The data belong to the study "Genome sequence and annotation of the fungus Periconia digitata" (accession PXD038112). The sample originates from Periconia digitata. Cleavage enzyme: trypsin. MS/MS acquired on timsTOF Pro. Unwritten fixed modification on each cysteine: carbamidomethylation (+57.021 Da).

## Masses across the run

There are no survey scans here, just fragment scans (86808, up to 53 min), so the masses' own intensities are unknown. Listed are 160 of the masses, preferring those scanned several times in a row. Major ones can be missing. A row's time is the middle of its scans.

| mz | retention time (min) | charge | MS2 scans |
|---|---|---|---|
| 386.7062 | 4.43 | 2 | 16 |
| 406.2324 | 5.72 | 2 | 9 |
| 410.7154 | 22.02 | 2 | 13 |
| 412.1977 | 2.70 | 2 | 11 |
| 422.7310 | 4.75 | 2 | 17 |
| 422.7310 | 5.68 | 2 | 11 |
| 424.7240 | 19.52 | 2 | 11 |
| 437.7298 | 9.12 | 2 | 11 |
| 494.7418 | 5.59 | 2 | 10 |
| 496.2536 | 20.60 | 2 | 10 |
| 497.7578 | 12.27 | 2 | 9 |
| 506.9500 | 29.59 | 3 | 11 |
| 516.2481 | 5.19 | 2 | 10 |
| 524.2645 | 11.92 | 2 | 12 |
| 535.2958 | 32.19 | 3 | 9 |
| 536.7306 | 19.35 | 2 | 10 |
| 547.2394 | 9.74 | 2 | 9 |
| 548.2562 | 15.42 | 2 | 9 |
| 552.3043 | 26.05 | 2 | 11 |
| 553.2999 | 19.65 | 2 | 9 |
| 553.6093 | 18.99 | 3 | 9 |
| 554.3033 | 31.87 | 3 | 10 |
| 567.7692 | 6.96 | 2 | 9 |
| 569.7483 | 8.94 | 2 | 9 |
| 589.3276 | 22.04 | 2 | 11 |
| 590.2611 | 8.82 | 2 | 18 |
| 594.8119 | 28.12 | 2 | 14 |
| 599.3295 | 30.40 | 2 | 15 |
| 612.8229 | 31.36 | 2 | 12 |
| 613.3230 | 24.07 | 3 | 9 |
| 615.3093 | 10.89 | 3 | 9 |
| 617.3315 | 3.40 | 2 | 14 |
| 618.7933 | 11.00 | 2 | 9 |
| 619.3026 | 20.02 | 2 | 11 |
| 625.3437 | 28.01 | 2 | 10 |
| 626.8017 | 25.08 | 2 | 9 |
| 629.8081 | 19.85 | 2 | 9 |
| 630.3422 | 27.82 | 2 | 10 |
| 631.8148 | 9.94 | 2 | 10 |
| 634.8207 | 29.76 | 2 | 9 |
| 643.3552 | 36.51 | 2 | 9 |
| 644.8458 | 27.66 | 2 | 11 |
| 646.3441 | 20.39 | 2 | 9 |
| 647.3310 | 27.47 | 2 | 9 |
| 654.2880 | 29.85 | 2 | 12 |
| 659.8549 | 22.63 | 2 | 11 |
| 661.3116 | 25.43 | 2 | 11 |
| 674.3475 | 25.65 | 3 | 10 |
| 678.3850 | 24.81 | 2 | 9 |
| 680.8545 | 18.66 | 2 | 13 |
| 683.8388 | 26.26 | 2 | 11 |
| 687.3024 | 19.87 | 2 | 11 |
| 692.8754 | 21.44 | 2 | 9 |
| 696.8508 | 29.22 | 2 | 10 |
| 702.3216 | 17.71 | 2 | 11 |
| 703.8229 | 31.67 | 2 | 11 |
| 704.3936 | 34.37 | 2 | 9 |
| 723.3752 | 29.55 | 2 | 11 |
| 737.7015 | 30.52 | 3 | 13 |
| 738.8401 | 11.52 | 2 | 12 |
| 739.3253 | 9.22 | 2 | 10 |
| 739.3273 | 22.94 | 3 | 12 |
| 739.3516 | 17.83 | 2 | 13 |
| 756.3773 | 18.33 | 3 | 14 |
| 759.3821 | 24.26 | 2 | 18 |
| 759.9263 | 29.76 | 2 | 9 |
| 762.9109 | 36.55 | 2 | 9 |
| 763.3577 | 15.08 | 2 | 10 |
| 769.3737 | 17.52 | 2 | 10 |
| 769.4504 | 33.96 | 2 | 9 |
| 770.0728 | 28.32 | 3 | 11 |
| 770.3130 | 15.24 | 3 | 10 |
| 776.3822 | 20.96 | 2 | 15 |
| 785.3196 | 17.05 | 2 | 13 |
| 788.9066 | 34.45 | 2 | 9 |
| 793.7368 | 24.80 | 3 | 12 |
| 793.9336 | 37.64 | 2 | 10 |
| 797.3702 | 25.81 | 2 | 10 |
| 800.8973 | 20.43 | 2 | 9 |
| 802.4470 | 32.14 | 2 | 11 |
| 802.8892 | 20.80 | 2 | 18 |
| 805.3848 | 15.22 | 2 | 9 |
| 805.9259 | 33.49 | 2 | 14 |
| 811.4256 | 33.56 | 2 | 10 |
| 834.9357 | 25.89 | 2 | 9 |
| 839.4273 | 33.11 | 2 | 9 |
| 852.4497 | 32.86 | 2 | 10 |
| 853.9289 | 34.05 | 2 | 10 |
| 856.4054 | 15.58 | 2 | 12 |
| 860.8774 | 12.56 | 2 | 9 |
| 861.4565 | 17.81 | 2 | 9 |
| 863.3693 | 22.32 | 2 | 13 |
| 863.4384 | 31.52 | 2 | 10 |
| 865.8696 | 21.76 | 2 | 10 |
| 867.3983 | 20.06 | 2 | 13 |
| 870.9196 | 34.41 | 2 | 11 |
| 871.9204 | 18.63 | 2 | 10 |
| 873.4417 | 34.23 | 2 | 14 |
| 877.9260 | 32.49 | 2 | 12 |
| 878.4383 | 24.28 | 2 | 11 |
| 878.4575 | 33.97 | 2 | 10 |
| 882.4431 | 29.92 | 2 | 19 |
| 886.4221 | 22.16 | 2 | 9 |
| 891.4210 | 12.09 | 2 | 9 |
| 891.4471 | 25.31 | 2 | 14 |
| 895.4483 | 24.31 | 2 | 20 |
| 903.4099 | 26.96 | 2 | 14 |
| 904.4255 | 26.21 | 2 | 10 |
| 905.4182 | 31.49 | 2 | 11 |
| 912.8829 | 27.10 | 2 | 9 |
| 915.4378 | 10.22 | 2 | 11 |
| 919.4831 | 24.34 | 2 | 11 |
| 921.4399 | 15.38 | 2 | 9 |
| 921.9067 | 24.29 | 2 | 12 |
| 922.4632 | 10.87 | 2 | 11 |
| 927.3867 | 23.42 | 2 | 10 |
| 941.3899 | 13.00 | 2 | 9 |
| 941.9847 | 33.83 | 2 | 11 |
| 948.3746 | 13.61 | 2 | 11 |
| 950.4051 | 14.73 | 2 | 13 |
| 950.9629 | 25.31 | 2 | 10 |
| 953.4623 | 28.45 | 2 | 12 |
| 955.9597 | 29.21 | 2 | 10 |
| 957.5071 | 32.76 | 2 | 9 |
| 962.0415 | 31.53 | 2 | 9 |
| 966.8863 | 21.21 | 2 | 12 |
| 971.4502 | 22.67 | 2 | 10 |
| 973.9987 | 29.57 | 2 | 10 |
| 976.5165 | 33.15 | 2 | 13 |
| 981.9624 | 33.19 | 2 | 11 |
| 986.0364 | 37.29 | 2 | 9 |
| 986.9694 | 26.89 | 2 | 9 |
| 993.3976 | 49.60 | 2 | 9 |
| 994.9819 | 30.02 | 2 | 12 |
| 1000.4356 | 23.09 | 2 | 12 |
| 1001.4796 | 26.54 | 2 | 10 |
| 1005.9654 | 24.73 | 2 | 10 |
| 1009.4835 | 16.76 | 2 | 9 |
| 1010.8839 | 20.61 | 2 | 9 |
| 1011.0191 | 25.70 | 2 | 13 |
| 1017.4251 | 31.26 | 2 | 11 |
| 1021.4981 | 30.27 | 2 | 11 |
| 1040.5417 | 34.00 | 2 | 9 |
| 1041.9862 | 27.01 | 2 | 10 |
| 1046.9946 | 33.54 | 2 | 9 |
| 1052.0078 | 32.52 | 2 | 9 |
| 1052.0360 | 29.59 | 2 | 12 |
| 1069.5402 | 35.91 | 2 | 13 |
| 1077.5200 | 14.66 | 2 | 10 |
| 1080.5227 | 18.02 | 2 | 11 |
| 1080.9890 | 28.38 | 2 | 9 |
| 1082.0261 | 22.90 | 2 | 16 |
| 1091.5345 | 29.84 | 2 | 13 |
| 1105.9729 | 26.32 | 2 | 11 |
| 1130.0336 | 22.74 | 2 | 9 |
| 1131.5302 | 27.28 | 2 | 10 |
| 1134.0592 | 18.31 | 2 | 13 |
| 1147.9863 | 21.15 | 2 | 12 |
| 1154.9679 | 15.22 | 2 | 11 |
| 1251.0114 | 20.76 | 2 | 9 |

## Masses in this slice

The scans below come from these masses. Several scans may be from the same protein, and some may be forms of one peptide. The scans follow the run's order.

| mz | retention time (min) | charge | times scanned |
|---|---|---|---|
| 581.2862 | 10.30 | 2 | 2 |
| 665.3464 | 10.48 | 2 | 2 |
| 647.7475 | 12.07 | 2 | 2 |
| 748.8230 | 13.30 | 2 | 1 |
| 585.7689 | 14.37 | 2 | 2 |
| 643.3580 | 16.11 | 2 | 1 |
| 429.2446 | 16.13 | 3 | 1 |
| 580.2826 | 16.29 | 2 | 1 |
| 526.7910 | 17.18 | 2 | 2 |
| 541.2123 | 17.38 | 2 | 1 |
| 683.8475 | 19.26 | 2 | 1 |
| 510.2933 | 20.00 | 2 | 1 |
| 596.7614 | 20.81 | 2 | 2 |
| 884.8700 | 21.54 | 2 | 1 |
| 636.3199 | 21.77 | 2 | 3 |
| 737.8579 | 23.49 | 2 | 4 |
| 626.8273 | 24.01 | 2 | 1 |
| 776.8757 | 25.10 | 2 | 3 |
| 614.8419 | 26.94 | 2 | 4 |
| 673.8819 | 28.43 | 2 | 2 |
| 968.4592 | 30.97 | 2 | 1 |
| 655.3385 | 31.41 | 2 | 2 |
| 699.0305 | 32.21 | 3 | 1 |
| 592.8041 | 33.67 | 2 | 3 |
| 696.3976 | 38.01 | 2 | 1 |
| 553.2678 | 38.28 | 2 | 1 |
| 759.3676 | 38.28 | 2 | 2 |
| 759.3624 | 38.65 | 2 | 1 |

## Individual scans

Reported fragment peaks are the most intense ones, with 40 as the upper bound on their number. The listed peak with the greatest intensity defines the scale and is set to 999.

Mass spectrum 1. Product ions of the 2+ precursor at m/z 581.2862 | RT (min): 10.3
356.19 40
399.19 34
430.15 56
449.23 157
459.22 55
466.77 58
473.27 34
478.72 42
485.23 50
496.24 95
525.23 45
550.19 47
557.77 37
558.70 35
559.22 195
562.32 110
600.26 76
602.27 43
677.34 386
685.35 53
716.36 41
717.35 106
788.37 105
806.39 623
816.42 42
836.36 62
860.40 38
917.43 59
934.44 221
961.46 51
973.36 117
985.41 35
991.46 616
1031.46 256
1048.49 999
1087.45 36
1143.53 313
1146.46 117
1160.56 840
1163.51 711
Matched peaks: 449.23: y4, 562.32: y5 +I, 677.34: y6 +D, 806.39: y7 +E, 934.44: y8 +Q, 991.46: y9 +G, 496.24: y9 2+, 1048.49: y10 +G, 356.19: b4, 485.23: b5 +E, 600.26: b6 +D, 788.37: y7-H2O, 917.43: y8-NH3, 459.22: y8-NH3 2+, 1031.46: y10-NH3
Match: IGGQEDISNTK [0.99]

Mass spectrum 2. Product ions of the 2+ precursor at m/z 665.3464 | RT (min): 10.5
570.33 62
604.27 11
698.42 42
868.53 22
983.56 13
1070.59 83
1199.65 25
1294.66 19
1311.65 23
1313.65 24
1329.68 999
Matched peaks: 570.33: y5, 698.42: y6 +K, 868.53: y8 +GL, 983.56: y9 +D, 1070.59: y10 +S, 1329.68: p
Match: MQSDGLKPVAQR [0.90]

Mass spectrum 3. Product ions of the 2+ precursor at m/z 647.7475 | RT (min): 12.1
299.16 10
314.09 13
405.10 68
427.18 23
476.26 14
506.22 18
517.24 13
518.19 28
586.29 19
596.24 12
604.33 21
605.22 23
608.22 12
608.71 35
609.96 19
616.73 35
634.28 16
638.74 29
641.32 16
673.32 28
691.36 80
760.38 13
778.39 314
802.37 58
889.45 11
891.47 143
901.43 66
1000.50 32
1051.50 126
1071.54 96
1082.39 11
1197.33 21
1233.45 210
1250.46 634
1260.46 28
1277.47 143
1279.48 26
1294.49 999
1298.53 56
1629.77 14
Matched peaks: none
Match: unidentified

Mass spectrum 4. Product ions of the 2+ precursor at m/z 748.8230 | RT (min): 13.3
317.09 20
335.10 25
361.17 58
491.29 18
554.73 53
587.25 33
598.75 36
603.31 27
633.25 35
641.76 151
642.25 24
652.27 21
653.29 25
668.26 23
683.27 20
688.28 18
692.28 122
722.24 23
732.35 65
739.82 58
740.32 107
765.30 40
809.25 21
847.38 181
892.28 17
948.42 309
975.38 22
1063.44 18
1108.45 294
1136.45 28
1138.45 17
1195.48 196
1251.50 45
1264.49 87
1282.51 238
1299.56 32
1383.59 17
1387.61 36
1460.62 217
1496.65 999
Matched peaks: 361.17: y3 +DAR, 603.31: y5 +EI, 732.35: y6 +E, 847.38: y7 +D, 948.42: y8 +T, 1108.45: y9 +C, 554.73: y9 2+, 1195.48: y10 +S, 1282.51: y11 +S, 641.76: y11 2+, 692.28: y12 2+ +T, 765.30: b7, 1251.50: b11, 1264.49: y11-H2O, 633.25: y11-NH3 2+, 683.27: y12-H2O 2+, 739.82: p-H2O 2+, 740.32: p-NH3 2+, 1496.65: p, 317.09: internal-SSC-H2O, 335.10: internal-SSC
Match: LTSSCTDEEIDAR [0.99]

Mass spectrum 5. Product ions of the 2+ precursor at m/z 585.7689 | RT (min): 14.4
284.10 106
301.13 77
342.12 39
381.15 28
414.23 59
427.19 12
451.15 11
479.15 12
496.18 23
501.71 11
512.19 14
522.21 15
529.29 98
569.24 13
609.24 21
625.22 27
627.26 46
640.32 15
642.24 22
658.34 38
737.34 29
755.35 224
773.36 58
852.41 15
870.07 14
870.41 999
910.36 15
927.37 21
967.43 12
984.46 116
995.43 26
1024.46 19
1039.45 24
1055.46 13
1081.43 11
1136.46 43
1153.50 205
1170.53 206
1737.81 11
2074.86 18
Matched peaks: none
Match: unassigned

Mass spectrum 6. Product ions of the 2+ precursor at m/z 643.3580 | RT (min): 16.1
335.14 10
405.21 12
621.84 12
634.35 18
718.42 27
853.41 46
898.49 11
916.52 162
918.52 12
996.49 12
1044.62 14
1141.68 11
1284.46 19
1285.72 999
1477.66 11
Matched peaks: 718.42: y6, 916.52: y8 +PT, 1044.62: y9 +K, 1141.68: y10 +P, 634.35: p-H2O 2+
Match: SGPKPTPVTVFR [0.90]

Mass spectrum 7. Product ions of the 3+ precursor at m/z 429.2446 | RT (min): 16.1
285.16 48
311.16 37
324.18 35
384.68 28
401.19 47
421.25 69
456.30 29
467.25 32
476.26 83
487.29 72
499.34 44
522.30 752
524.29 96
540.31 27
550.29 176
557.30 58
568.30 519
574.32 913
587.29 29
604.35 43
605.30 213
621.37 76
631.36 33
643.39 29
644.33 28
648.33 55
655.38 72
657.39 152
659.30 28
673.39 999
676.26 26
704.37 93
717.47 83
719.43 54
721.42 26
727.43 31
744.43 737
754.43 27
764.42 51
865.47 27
Matched peaks: 421.25: y3 +VFR, 522.30: y4 +T, 621.37: y5 +V, 467.25: b5, 568.30: b6 +T, 764.42: b8 +PV, 865.47: b9 +T, 550.29: b6-H2O, 648.33: b7-NH3, 324.18: b7-H2O 2+, 540.31: a6
Match: SGPKPTPVTVFR [0.90]

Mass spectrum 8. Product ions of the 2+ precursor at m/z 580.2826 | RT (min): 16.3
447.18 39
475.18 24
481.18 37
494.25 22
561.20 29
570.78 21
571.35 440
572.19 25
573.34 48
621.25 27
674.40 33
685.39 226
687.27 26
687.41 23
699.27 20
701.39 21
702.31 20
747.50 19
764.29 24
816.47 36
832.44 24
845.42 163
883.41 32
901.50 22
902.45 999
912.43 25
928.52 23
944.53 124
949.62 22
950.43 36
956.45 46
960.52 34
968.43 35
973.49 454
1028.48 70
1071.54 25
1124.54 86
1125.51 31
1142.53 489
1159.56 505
Matched peaks: 571.35: y5, 685.39: y6 +N, 845.42: y7 +C, 902.45: y8 +G, 973.49: y9 +A, 956.45: y9-NH3, 572.19: b5-NH3, 968.43: b9-NH3, 1159.56: p
Match: WAGCNPTVVR [0.99]

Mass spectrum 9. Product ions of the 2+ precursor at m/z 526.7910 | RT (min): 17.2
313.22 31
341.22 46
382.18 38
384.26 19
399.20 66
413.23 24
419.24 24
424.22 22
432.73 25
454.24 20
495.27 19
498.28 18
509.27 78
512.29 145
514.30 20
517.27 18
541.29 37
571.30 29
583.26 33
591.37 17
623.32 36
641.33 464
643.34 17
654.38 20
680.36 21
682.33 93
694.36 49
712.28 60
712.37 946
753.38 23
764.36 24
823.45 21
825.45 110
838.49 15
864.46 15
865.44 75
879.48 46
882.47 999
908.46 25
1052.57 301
Matched peaks: 399.20: y3 +SHR, 512.29: y4 +I, 641.33: y5 +E, 712.37: y6 +A, 825.45: y7 +L, 413.23: y7 2+, 882.47: y8 +G, 498.28: y9 2+ +I, 341.22: b4, 541.29: b6 +AE, 654.38: b7 +I, 382.18: y3-NH3, 495.27: y4-NH3, 623.32: y5-H2O, 694.36: y6-H2O, 864.46: y8-H2O, 865.44: y8-NH3, 432.73: y8-H2O 2+, 313.22: a4, 1052.57: p
Match: GIGLAEISHR [0.99]

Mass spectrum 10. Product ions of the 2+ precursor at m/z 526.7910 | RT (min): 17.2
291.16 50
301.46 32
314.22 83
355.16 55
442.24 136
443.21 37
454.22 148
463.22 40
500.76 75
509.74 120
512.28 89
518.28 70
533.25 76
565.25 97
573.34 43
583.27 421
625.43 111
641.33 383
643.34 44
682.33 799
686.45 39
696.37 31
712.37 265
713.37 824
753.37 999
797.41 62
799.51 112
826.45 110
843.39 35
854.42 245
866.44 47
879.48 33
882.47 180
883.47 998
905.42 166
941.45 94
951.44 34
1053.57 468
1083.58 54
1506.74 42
Same precursor as scan 9 and at about the same time. Shared peaks include scan 9's y4, y5, y6 and y8.
Matched peaks: 512.28: y4, 641.33: y5 +E, 712.37: y6 +A, 882.47: y8 +GL, 518.28: p-NH3 2+
Match: GIGLAEISHR [0.90]

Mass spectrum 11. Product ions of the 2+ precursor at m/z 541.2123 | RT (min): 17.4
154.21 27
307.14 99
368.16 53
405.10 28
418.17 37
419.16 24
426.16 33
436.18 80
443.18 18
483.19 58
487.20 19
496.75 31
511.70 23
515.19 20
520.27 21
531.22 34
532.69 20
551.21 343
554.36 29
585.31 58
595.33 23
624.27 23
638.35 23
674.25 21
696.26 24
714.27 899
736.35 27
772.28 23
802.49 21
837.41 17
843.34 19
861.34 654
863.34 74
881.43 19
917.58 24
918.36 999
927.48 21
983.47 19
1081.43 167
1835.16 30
Matched peaks: 307.14: y2 +CK, 436.18: y3 +E, 551.21: y4 +D, 714.27: y5 +Y, 861.34: y6 +F, 918.36: y7 +G, 368.16: b3 +YGF, 531.22: b4 +Y, 418.17: y3-H2O, 419.16: y3-NH3, 696.26: y5-H2O, 843.34: y6-H2O, 426.16: internal-FYD, 483.19: internal-GFYD
Match: YGFYDECK [0.99]

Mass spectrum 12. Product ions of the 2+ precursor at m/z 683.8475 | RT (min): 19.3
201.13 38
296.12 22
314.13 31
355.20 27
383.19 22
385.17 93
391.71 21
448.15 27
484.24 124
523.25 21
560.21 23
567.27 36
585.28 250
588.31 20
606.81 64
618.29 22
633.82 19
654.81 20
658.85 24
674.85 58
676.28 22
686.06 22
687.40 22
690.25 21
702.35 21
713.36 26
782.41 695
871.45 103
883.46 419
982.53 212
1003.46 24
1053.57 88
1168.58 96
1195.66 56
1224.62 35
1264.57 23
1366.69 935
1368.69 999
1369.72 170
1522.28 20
Matched peaks: 588.31: y5, 782.41: y7 +PP, 391.71: y7 2+, 883.46: y8 +T, 982.53: y9 +V, 1053.57: y10 +A, 1168.58: y11 +D, 314.13: b3 +TPD, 385.17: b4 +A, 484.24: b5 +V, 585.28: b6 +T, 383.19: y7-NH3 2+, 296.12: b3-H2O, 567.27: b6-H2O, 674.85: p-H2O 2+, 1366.69: p
Match: TPDAVTPPNGLER [0.99]

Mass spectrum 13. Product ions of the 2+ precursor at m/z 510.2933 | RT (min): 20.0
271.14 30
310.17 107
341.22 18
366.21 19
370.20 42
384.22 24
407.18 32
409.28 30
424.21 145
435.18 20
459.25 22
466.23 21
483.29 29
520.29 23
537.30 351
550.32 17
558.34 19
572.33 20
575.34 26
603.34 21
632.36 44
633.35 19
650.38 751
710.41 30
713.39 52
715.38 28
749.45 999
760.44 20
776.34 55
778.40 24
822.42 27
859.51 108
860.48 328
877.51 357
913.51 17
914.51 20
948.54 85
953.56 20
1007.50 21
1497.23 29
Matched peaks: 424.21: y3 +NYK, 537.30: y4 +L, 650.38: y5 +L, 749.45: y6 +V, 877.51: y7 +Q, 948.54: y8 +A, 271.14: b3 +AAQ, 370.20: b4 +V, 483.29: b5 +L, 710.41: b7 +LN, 407.18: y3-NH3, 860.48: y7-NH3
Match: AAQVLLNYK [0.99]

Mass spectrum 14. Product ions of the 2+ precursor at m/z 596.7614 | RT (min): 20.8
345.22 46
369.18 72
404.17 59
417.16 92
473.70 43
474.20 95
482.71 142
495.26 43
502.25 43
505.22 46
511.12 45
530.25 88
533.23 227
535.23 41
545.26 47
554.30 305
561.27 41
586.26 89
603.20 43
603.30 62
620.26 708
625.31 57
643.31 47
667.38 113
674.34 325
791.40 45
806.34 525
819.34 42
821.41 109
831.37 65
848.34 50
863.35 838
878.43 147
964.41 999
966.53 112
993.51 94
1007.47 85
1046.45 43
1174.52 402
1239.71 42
Matched peaks: 533.23: y4, 620.26: y5 +S, 806.34: y6 +W, 863.35: y7 +G, 964.41: y8 +T, 482.71: y8 2+, 473.70: y8-H2O 2+, 530.25: y9-H2O 2+, 369.18: b4-H2O
Match: DITGWSENDR [0.99]
Probably co-isolated: ANEGFAEELGR, 2+, precursor 596.78. Ions: 345.22: y3, 603.30: y5, 674.34: y6, 821.41: y7, 848.34: b8, 878.43: y8, 1007.47: y9

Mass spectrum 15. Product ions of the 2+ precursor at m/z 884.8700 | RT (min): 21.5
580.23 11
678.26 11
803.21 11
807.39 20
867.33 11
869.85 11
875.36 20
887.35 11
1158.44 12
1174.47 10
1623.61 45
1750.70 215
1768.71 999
Matched peaks: none
Match: no peptide assigned

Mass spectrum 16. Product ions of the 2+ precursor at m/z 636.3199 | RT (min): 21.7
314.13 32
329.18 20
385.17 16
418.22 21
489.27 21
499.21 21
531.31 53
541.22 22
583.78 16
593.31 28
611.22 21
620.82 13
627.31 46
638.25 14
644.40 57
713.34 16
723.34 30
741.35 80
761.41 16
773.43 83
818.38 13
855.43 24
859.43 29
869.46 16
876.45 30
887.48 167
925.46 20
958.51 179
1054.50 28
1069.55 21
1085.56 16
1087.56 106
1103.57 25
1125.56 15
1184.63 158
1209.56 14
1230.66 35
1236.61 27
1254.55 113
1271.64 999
Matched peaks: 418.22: y4, 531.31: y5 +L, 644.40: y6 +I, 773.43: y7 +E, 887.48: y8 +N, 958.51: y9 +A, 1087.56: y10 +E, 1184.63: y11 +P, 314.13: b3 +SPE, 385.17: b4 +A, 499.21: b5 +N, 741.35: b7 +EI, 925.46: b9 +LA, 1054.50: b10 +E, 1125.56: b11 +A, 329.18: y3-H2O, 869.46: y8-H2O, 1069.55: y10-H2O, 611.22: b6-NH3, 723.34: b7-H2O, 713.34: a7, 627.31: p-H2O 2+, 1271.64: p, 541.22: internal-PEANE
Match: SPEANEILAEAK [0.99]

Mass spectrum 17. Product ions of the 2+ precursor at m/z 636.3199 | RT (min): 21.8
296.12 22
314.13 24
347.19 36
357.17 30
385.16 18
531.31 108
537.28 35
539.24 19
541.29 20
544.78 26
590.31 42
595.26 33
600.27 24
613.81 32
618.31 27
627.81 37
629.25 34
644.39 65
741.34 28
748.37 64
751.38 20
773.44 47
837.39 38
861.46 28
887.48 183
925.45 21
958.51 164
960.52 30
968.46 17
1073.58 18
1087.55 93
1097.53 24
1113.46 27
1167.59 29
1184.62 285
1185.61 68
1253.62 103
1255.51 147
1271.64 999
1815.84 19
The same precursor as scan 16 and at about the same time. Shared peaks include scan 16's b9, y5, y6, y7, y8, y9, y10 and y11.
Matched peaks: 347.19: y3 +EAK, 531.31: y5 +LA, 644.39: y6 +I, 773.44: y7 +E, 887.48: y8 +N, 958.51: y9 +A, 1087.55: y10 +E, 1184.62: y11 +P, 314.13: b3 +SPE, 385.16: b4 +A, 741.34: b7 +NEI, 925.45: b9 +LA, 1167.59: y11-NH3, 296.12: b3-H2O, 837.39: b8-NH3, 357.17: a4, 627.81: p-NH3 2+, 1271.64: p
Match: SPEANEILAEAK [0.99]

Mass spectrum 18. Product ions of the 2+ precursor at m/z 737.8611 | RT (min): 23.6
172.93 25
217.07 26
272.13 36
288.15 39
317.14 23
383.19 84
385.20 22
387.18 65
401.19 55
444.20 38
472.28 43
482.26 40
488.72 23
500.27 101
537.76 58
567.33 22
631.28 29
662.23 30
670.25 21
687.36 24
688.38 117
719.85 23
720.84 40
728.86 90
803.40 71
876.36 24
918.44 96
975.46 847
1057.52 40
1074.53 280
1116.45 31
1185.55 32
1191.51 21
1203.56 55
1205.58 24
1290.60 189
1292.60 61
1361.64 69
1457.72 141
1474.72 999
Matched peaks: 688.38: y6, 803.40: y7 +D, 918.44: y8 +D, 975.46: y9 +G, 1074.53: y10 +V, 537.76: y10 2+, 1203.56: y11 +E, 1290.60: y12 +S, 1361.64: y13 +A, 500.27: b5, 1116.45: b11, 1057.52: y10-NH3, 1185.55: y11-H2O, 383.19: b4-H2O, 482.26: b5-H2O, 472.28: a5, 728.86: p-H2O 2+, 1474.72: p, 387.18: internal-ASEV
Match: IASEVGDDEAEVLK [0.99]

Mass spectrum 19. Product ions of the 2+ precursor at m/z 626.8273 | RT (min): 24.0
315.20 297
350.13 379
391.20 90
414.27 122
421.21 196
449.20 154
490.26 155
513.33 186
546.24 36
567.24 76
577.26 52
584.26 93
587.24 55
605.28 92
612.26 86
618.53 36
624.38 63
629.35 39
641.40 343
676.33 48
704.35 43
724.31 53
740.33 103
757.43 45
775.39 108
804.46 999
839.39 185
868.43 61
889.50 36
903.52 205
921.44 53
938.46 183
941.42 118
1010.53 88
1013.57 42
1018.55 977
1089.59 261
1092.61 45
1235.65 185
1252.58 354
Matched peaks: 315.20: y3 +PAK, 414.27: y4 +V, 513.33: y5 +V, 641.40: y6 +Q, 804.46: y7 +Y, 903.52: y8 +V, 1018.55: y9 +D, 1089.59: y10 +A, 350.13: b3 +YAD, 449.20: b4 +V, 612.26: b5 +Y, 740.33: b6 +Q, 839.39: b7 +V, 938.46: b8 +V, 421.21: a4, 584.26: a5, 391.20: internal-VYQ, 490.26: internal-VYQV
Match: YADVYQVVPAK [0.99]

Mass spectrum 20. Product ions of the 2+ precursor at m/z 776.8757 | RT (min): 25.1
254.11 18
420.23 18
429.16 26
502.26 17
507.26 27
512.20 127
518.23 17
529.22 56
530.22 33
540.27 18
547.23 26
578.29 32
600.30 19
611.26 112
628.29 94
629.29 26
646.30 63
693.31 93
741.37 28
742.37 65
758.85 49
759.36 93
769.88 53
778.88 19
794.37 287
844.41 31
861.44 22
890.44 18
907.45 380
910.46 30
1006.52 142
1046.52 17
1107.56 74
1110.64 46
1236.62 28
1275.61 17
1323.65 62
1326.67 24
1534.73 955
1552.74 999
Matched peaks: 420.23: y4, 507.26: y5 +S, 578.29: y6 +A, 693.31: y7 +D, 794.37: y8 +T, 907.45: y9 +L, 1006.52: y10 +V, 1107.56: y11 +T, 1236.62: y12 +E, 1323.65: y13 +S, 547.23: b5, 646.30: b6 +V, 1275.61: b13, 890.44: y9-NH3, 429.16: b4-NH3, 529.22: b5-H2O, 628.29: b6-H2O, 741.37: b7-H2O, 1552.74: p
Match: QTSETVLTDASAAMK [0.99]

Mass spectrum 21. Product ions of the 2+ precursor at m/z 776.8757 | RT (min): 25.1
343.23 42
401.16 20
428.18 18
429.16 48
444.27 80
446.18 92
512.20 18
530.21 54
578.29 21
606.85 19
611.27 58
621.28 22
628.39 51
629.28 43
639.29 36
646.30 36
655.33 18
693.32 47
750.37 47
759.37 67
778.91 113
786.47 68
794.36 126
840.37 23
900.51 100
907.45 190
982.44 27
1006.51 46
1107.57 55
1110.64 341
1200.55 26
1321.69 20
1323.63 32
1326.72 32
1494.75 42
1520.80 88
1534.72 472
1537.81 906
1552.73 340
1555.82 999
Same precursor as scan 20 and at about the same time. The peaks in common include that scan's b6, y6, y7, y8, y9, y10 and y13.
Matched peaks: 578.29: y6, 693.32: y7 +D, 794.36: y8 +T, 907.45: y9 +L, 1006.51: y10 +V, 1323.63: y13 +SET, 446.18: b4, 646.30: b6 +TV, 428.18: b4-H2O, 429.16: b4-NH3, 629.28: b6-NH3, 1552.73: p
Match: QTSETVLTDASAAMK [0.99]

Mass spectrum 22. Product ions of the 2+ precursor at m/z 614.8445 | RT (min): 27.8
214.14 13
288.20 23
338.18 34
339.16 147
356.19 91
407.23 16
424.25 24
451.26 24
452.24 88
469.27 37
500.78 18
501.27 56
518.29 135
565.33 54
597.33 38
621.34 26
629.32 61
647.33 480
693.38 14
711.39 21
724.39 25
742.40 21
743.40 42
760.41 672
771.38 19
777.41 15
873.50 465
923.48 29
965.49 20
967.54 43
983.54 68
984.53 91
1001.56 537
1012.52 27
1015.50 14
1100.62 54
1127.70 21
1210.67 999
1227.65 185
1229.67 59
Matched peaks: 288.20: y2 +IR, 518.29: y4 +TE, 647.33: y5 +E, 760.41: y6 +L, 873.50: y7 +L, 1001.56: y8 +Q, 1100.62: y9 +V, 356.19: b3 +QVQ, 469.27: b4 +L, 711.39: b6 +LE, 501.27: y4-NH3, 629.32: y5-H2O, 742.40: y6-H2O, 743.40: y6-NH3, 983.54: y8-H2O, 984.53: y8-NH3, 338.18: b3-H2O, 339.16: b3-NH3, 451.26: b4-H2O, 452.24: b4-NH3, 565.33: b5-NH3, 693.38: b6-H2O, 923.48: b8-H2O
Match: QVQLLETEIR [0.99]

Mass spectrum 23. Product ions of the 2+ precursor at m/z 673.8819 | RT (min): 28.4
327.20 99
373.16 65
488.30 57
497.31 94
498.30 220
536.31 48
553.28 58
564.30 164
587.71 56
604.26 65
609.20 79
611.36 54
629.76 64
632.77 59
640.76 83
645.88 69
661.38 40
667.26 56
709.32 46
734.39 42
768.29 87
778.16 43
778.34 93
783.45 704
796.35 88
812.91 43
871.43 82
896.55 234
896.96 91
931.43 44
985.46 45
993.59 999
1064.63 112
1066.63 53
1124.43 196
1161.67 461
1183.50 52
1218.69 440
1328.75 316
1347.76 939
Matched peaks: 488.30: y4, 783.45: y7 +PTP, 896.55: y8 +L, 993.59: y9 +P, 497.31: y9 2+, 1064.63: y10 +A, 1161.67: y11 +P, 1218.69: y12 +G, 564.30: b7, 661.38: b8 +P, 536.31: a7
Match: GAGPAPLPTPVLEK [0.99]

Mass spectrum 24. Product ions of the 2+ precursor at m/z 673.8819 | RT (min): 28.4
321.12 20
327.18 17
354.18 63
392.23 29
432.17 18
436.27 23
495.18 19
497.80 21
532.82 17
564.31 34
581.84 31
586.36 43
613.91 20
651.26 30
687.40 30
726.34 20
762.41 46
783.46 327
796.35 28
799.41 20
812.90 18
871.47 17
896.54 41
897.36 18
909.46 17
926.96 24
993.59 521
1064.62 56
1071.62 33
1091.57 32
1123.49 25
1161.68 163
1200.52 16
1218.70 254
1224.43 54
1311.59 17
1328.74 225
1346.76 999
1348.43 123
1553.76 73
Same precursor as scan 23 and at about the same time. Shared peaks include scan 23's b7, y7, y8, y9, y10, y11 and y12.
Matched peaks: 783.46: y7, 392.23: y7 2+, 896.54: y8 +L, 993.59: y9 +P, 1064.62: y10 +A, 532.82: y10 2+, 1161.68: y11 +P, 1218.70: y12 +G, 354.18: b5, 564.31: b7 +PL, 762.41: b9 +PT, 1071.62: b12 +PVL, 1346.76: p
Match: GAGPAPLPTPVLEK [0.99]

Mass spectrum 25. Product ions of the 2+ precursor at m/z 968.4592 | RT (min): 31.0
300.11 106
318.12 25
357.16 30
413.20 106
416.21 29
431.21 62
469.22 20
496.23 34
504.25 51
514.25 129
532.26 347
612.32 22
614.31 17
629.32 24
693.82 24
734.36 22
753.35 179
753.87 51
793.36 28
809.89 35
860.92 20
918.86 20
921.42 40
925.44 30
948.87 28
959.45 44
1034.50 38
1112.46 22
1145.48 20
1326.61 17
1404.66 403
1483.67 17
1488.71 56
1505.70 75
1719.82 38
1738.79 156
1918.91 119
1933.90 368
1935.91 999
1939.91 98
Matched peaks: 416.21: y4, 793.36: y7 +FTE, 921.42: y8 +Q, 1034.50: y9 +L, 1404.66: y13, 1505.70: y14 +T, 753.35: y14 2+, 809.89: y15 2+ +I, 1719.82: y16 +T, 318.12: b3 +DTT, 431.21: b4 +I, 532.26: b5 +T, 629.32: b6 +P, 693.82: y13-H2O 2+, 300.11: b3-H2O, 413.20: b4-H2O, 514.25: b5-H2O, 959.45: p-H2O 2+
Match: DTTITPSGELQFTEDPGK [0.99]

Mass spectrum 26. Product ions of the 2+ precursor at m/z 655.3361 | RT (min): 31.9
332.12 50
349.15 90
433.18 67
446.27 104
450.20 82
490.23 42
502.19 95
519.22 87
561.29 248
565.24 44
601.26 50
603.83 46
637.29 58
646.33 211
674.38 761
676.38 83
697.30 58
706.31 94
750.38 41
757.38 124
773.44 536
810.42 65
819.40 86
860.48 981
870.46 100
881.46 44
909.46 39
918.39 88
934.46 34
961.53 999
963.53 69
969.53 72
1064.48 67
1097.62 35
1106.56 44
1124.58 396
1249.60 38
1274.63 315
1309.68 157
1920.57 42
Matched peaks: 446.27: y4, 561.29: y5 +D, 674.38: y6 +I, 773.44: y7 +V, 860.48: y8 +S, 961.53: y9 +T, 1124.58: y10 +Y, 349.15: b3 +ANY, 450.20: b4 +T, 1106.56: y10-H2O, 332.12: b3-NH3, 519.22: b5-H2O, 646.33: p-H2O 2+
Match: ANYTSVIDALSR [0.99]

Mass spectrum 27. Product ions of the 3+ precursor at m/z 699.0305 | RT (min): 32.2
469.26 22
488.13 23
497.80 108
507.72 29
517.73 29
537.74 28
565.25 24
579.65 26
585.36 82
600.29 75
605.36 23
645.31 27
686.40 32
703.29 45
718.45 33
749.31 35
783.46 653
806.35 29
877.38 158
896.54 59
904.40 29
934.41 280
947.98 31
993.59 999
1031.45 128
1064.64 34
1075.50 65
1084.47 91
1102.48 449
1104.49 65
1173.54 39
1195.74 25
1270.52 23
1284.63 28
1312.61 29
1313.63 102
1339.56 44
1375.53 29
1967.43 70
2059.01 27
Relative to scan 23, this peptide measures about 748.32 Da heavier. Recurring here: scan 23's y7, y8, y9 and y10. Shifted by that mass: that scan's b7 to 1312.61 (b13 here).
Matched peaks: 585.36: y5, 686.40: y6 +T, 783.46: y7 +P, 896.54: y8 +L, 993.59: y9 +P, 1064.64: y10 +A, 749.31: b6, 806.35: b7 +G, 877.38: b8 +A, 934.41: b9 +G, 1031.45: b10 +P, 1102.48: b11 +A, 600.29: b12 2+ +P, 1312.61: b13 +L, 1084.47: b11-H2O, 1284.63: a13
Match: SDVHYFGAGPAPLPTPVLEK [0.99]

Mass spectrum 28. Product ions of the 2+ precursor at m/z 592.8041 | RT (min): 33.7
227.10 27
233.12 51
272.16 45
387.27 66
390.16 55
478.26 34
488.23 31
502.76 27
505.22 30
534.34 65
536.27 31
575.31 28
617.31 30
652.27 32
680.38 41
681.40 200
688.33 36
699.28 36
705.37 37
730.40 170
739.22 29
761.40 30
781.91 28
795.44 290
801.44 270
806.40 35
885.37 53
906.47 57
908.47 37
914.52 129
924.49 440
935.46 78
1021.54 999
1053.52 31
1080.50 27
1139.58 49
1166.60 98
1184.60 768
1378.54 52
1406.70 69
Matched peaks: 387.27: y3 +VLR, 534.34: y4 +F, 681.40: y5 +F, 795.44: y6 +N, 924.49: y7 +E, 1021.54: y8 +P, 390.16: b3 +YPE, 906.47: y7-H2O, 502.76: y8-NH3 2+, 233.12: a2, 1184.60: p
Match: YPENFFVLR [0.99]

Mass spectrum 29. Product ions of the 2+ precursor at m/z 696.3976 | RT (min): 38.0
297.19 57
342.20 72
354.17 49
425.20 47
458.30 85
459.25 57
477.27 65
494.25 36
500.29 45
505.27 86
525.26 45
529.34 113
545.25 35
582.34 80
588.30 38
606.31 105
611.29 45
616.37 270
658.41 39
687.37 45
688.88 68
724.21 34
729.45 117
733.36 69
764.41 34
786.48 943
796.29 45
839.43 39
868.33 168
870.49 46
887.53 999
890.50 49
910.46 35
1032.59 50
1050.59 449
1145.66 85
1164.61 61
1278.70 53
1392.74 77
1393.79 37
Matched peaks: 458.30: y4, 529.34: y5 +A, 616.37: y6 +S, 729.45: y7 +L, 786.48: y8 +G, 887.53: y9 +T, 1050.59: y10 +Y, 582.34: y11 2+ +L, 1278.70: y12 +D, 342.20: b3 +LDL, 505.27: b4 +Y, 606.31: b5 +T, 870.49: y9-NH3, 1032.59: y10-H2O, 1145.66: y11-H2O, 588.30: b5-H2O
Match: LDLYTGLSAGLLR [0.99]

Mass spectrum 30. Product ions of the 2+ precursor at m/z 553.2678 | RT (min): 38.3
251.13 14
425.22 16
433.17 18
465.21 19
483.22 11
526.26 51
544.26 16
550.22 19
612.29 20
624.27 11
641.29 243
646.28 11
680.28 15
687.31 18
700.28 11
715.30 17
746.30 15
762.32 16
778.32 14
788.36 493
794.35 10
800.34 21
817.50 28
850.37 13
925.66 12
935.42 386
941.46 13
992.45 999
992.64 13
Matched peaks: 425.22: y3 +FMK, 526.26: y4 +T, 641.29: y5 +D, 788.36: y6 +F, 935.42: y7 +F, 992.45: y8 +G, 624.27: y5-NH3, 544.26: p-H2O 2+
Match: IGFFDTFMK [0.99]

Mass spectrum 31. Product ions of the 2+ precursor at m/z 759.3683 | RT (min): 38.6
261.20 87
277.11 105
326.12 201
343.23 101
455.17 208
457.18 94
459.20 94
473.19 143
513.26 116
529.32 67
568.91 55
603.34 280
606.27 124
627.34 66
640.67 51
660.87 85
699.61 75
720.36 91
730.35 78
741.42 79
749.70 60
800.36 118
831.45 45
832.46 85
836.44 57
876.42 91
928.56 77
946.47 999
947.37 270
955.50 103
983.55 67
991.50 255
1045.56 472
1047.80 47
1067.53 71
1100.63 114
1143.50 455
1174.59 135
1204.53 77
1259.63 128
Matched peaks: 603.34: y5, 831.45: y7 +LD, 946.47: y8 +D, 1174.59: y10 +EV, 473.19: b4, 800.36: b7 +VDL
Match: [+42.0106]-AETEVDLDSIIDR [0.99]

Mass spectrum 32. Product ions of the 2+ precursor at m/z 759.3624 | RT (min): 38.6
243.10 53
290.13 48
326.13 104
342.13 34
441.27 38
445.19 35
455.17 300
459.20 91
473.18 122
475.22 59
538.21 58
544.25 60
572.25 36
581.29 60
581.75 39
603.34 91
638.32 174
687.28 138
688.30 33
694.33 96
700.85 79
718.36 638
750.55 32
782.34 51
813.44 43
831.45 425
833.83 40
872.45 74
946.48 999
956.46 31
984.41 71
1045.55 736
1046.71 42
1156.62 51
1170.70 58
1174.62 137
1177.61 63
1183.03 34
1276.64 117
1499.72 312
Same precursor as scan 31 and at about the same time. Recurring here: scan 31's b4, y5, y7 and y8.
Matched peaks: 603.34: y5, 718.36: y6 +D, 831.45: y7 +L, 946.48: y8 +D, 1045.55: y9 +V, 638.32: y11 2+ +TE, 243.10: b2 +[+42.0106]-AE, 473.18: b4 +TE, 572.25: b5 +V, 687.28: b6 +D, 813.44: y7-H2O, 694.33: y12-NH3 2+, 326.13: b3-H2O, 455.17: b4-H2O, 782.34: b7-H2O, 984.41: b9-H2O, 445.19: a4, 459.20: internal-ETEV
Match: [+42.0106]-AETEVDLDSIIDR [0.99]

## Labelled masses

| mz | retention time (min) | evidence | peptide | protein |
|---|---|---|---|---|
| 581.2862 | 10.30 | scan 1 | IGGQEDISNTK | phosphoserine transaminase (A0A9W4XQR0) |
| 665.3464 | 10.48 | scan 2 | MQSDGLKPVAQR | Mitochondrial 2-oxoglutarate/malate carrier protein (A0A9W4UAR2) |
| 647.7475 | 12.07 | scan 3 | unassigned | - |
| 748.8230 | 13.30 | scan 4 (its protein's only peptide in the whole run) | LTSSCTDEEIDAR | Glucose-methanol-choline oxidoreductase N-terminal domain-containing protein (A0A9W4UT66) (rests on one peptide) |
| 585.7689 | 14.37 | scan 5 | unassigned | - |
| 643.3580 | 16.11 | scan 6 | SGPKPTPVTVFR | Mitochondrial 2-oxoglutarate/malate carrier protein (A0A9W4UAR2) |
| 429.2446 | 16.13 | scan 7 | SGPKPTPVTVFR | Mitochondrial 2-oxoglutarate/malate carrier protein (A0A9W4UAR2) |
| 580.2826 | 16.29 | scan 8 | WAGCNPTVVR | Mitochondrial 2-oxoglutarate/malate carrier protein (A0A9W4UAR2) |
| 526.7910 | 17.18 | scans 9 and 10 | GIGLAEISHR | phosphoserine transaminase (A0A9W4XQR0) |
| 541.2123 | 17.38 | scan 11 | YGFYDECK | Serine/threonine-protein phosphatase (A0A9W4UEF1) |
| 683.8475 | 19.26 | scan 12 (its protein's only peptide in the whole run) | TPDAVTPPNGLER | P-type Ca(2+) transporter (A0A9W4UGR0) (rests on one peptide) |
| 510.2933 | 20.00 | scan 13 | AAQVLLNYK | phosphoserine transaminase (A0A9W4XQR0) |
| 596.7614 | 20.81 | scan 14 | DITGWSENDR | Serine/threonine-protein phosphatase (A0A9W4UEF1) |
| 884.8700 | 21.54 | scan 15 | unassigned | - |
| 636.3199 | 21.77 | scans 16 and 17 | SPEANEILAEAK | phosphoserine transaminase (A0A9W4XQR0) |
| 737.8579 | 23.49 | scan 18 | IASEVGDDEAEVLK | phosphoserine transaminase (A0A9W4XQR0) |
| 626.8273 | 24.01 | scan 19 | YADVYQVVPAK | phosphoserine transaminase (A0A9W4XQR0) |
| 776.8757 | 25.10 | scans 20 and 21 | QTSETVLTDASAAMK | Mitochondrial 2-oxoglutarate/malate carrier protein (A0A9W4UAR2) |
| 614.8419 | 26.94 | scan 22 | QVQLLETEIR | Serine/threonine-protein phosphatase (A0A9W4UEF1) |
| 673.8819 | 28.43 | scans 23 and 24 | GAGPAPLPTPVLEK | phosphoserine transaminase (A0A9W4XQR0) |
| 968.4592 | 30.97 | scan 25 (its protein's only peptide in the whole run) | DTTITPSGELQFTEDPGK | Uncharacterized protein (A0A9W4UBE2) (rests on one peptide) |
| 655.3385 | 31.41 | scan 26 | ANYTSVIDALSR | Mitochondrial 2-oxoglutarate/malate carrier protein (A0A9W4UAR2) |
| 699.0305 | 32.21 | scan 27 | SDVHYFGAGPAPLPTPVLEK | phosphoserine transaminase (A0A9W4XQR0) |
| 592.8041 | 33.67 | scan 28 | YPENFFVLR | Serine/threonine-protein phosphatase (A0A9W4UEF1) |
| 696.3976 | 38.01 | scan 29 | LDLYTGLSAGLLR | Mitochondrial 2-oxoglutarate/malate carrier protein (A0A9W4UAR2) |
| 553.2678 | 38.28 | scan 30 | IGFFDTFMK | Mitochondrial 2-oxoglutarate/malate carrier protein (A0A9W4UAR2) |
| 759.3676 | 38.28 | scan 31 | [+42.0106]-AETEVDLDSIIDR | Serine/threonine-protein phosphatase (A0A9W4UEF1) |
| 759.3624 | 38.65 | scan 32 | [+42.0106]-AETEVDLDSIIDR | Serine/threonine-protein phosphatase (A0A9W4UEF1) |

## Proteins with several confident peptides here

- Scans 1, 9, 10, 13, 16, 17, 18, 19, 23, 24 and 27: 8 peptides of phosphoserine transaminase (PDIGIT_LOCUS7064, A0A9W4XQR0). These scans cover residues 5-33, 36-57, 102-115, 324-334 and 345-355 of its 425 residues.
- Scans 2, 6, 7, 8, 20, 21, 26, 29 and 30: 7 peptides of Mitochondrial 2-oxoglutarate/malate carrier protein (PDIGIT_LOCUS5249, A0A9W4UAR2). These scans cover residues 21-35, 93-104, 113-125, 134-142, 185-208 and 219-228 of its 330 residues.
- Scans 11, 14, 22, 28, 31 and 32: 5 peptides of Serine/threonine-protein phosphatase (PDIGIT_LOCUS7525, A0A9W4UEF1). These scans cover residues 2-14, 26-35, 113-121, 133-140 and 211-220 of its 320 residues.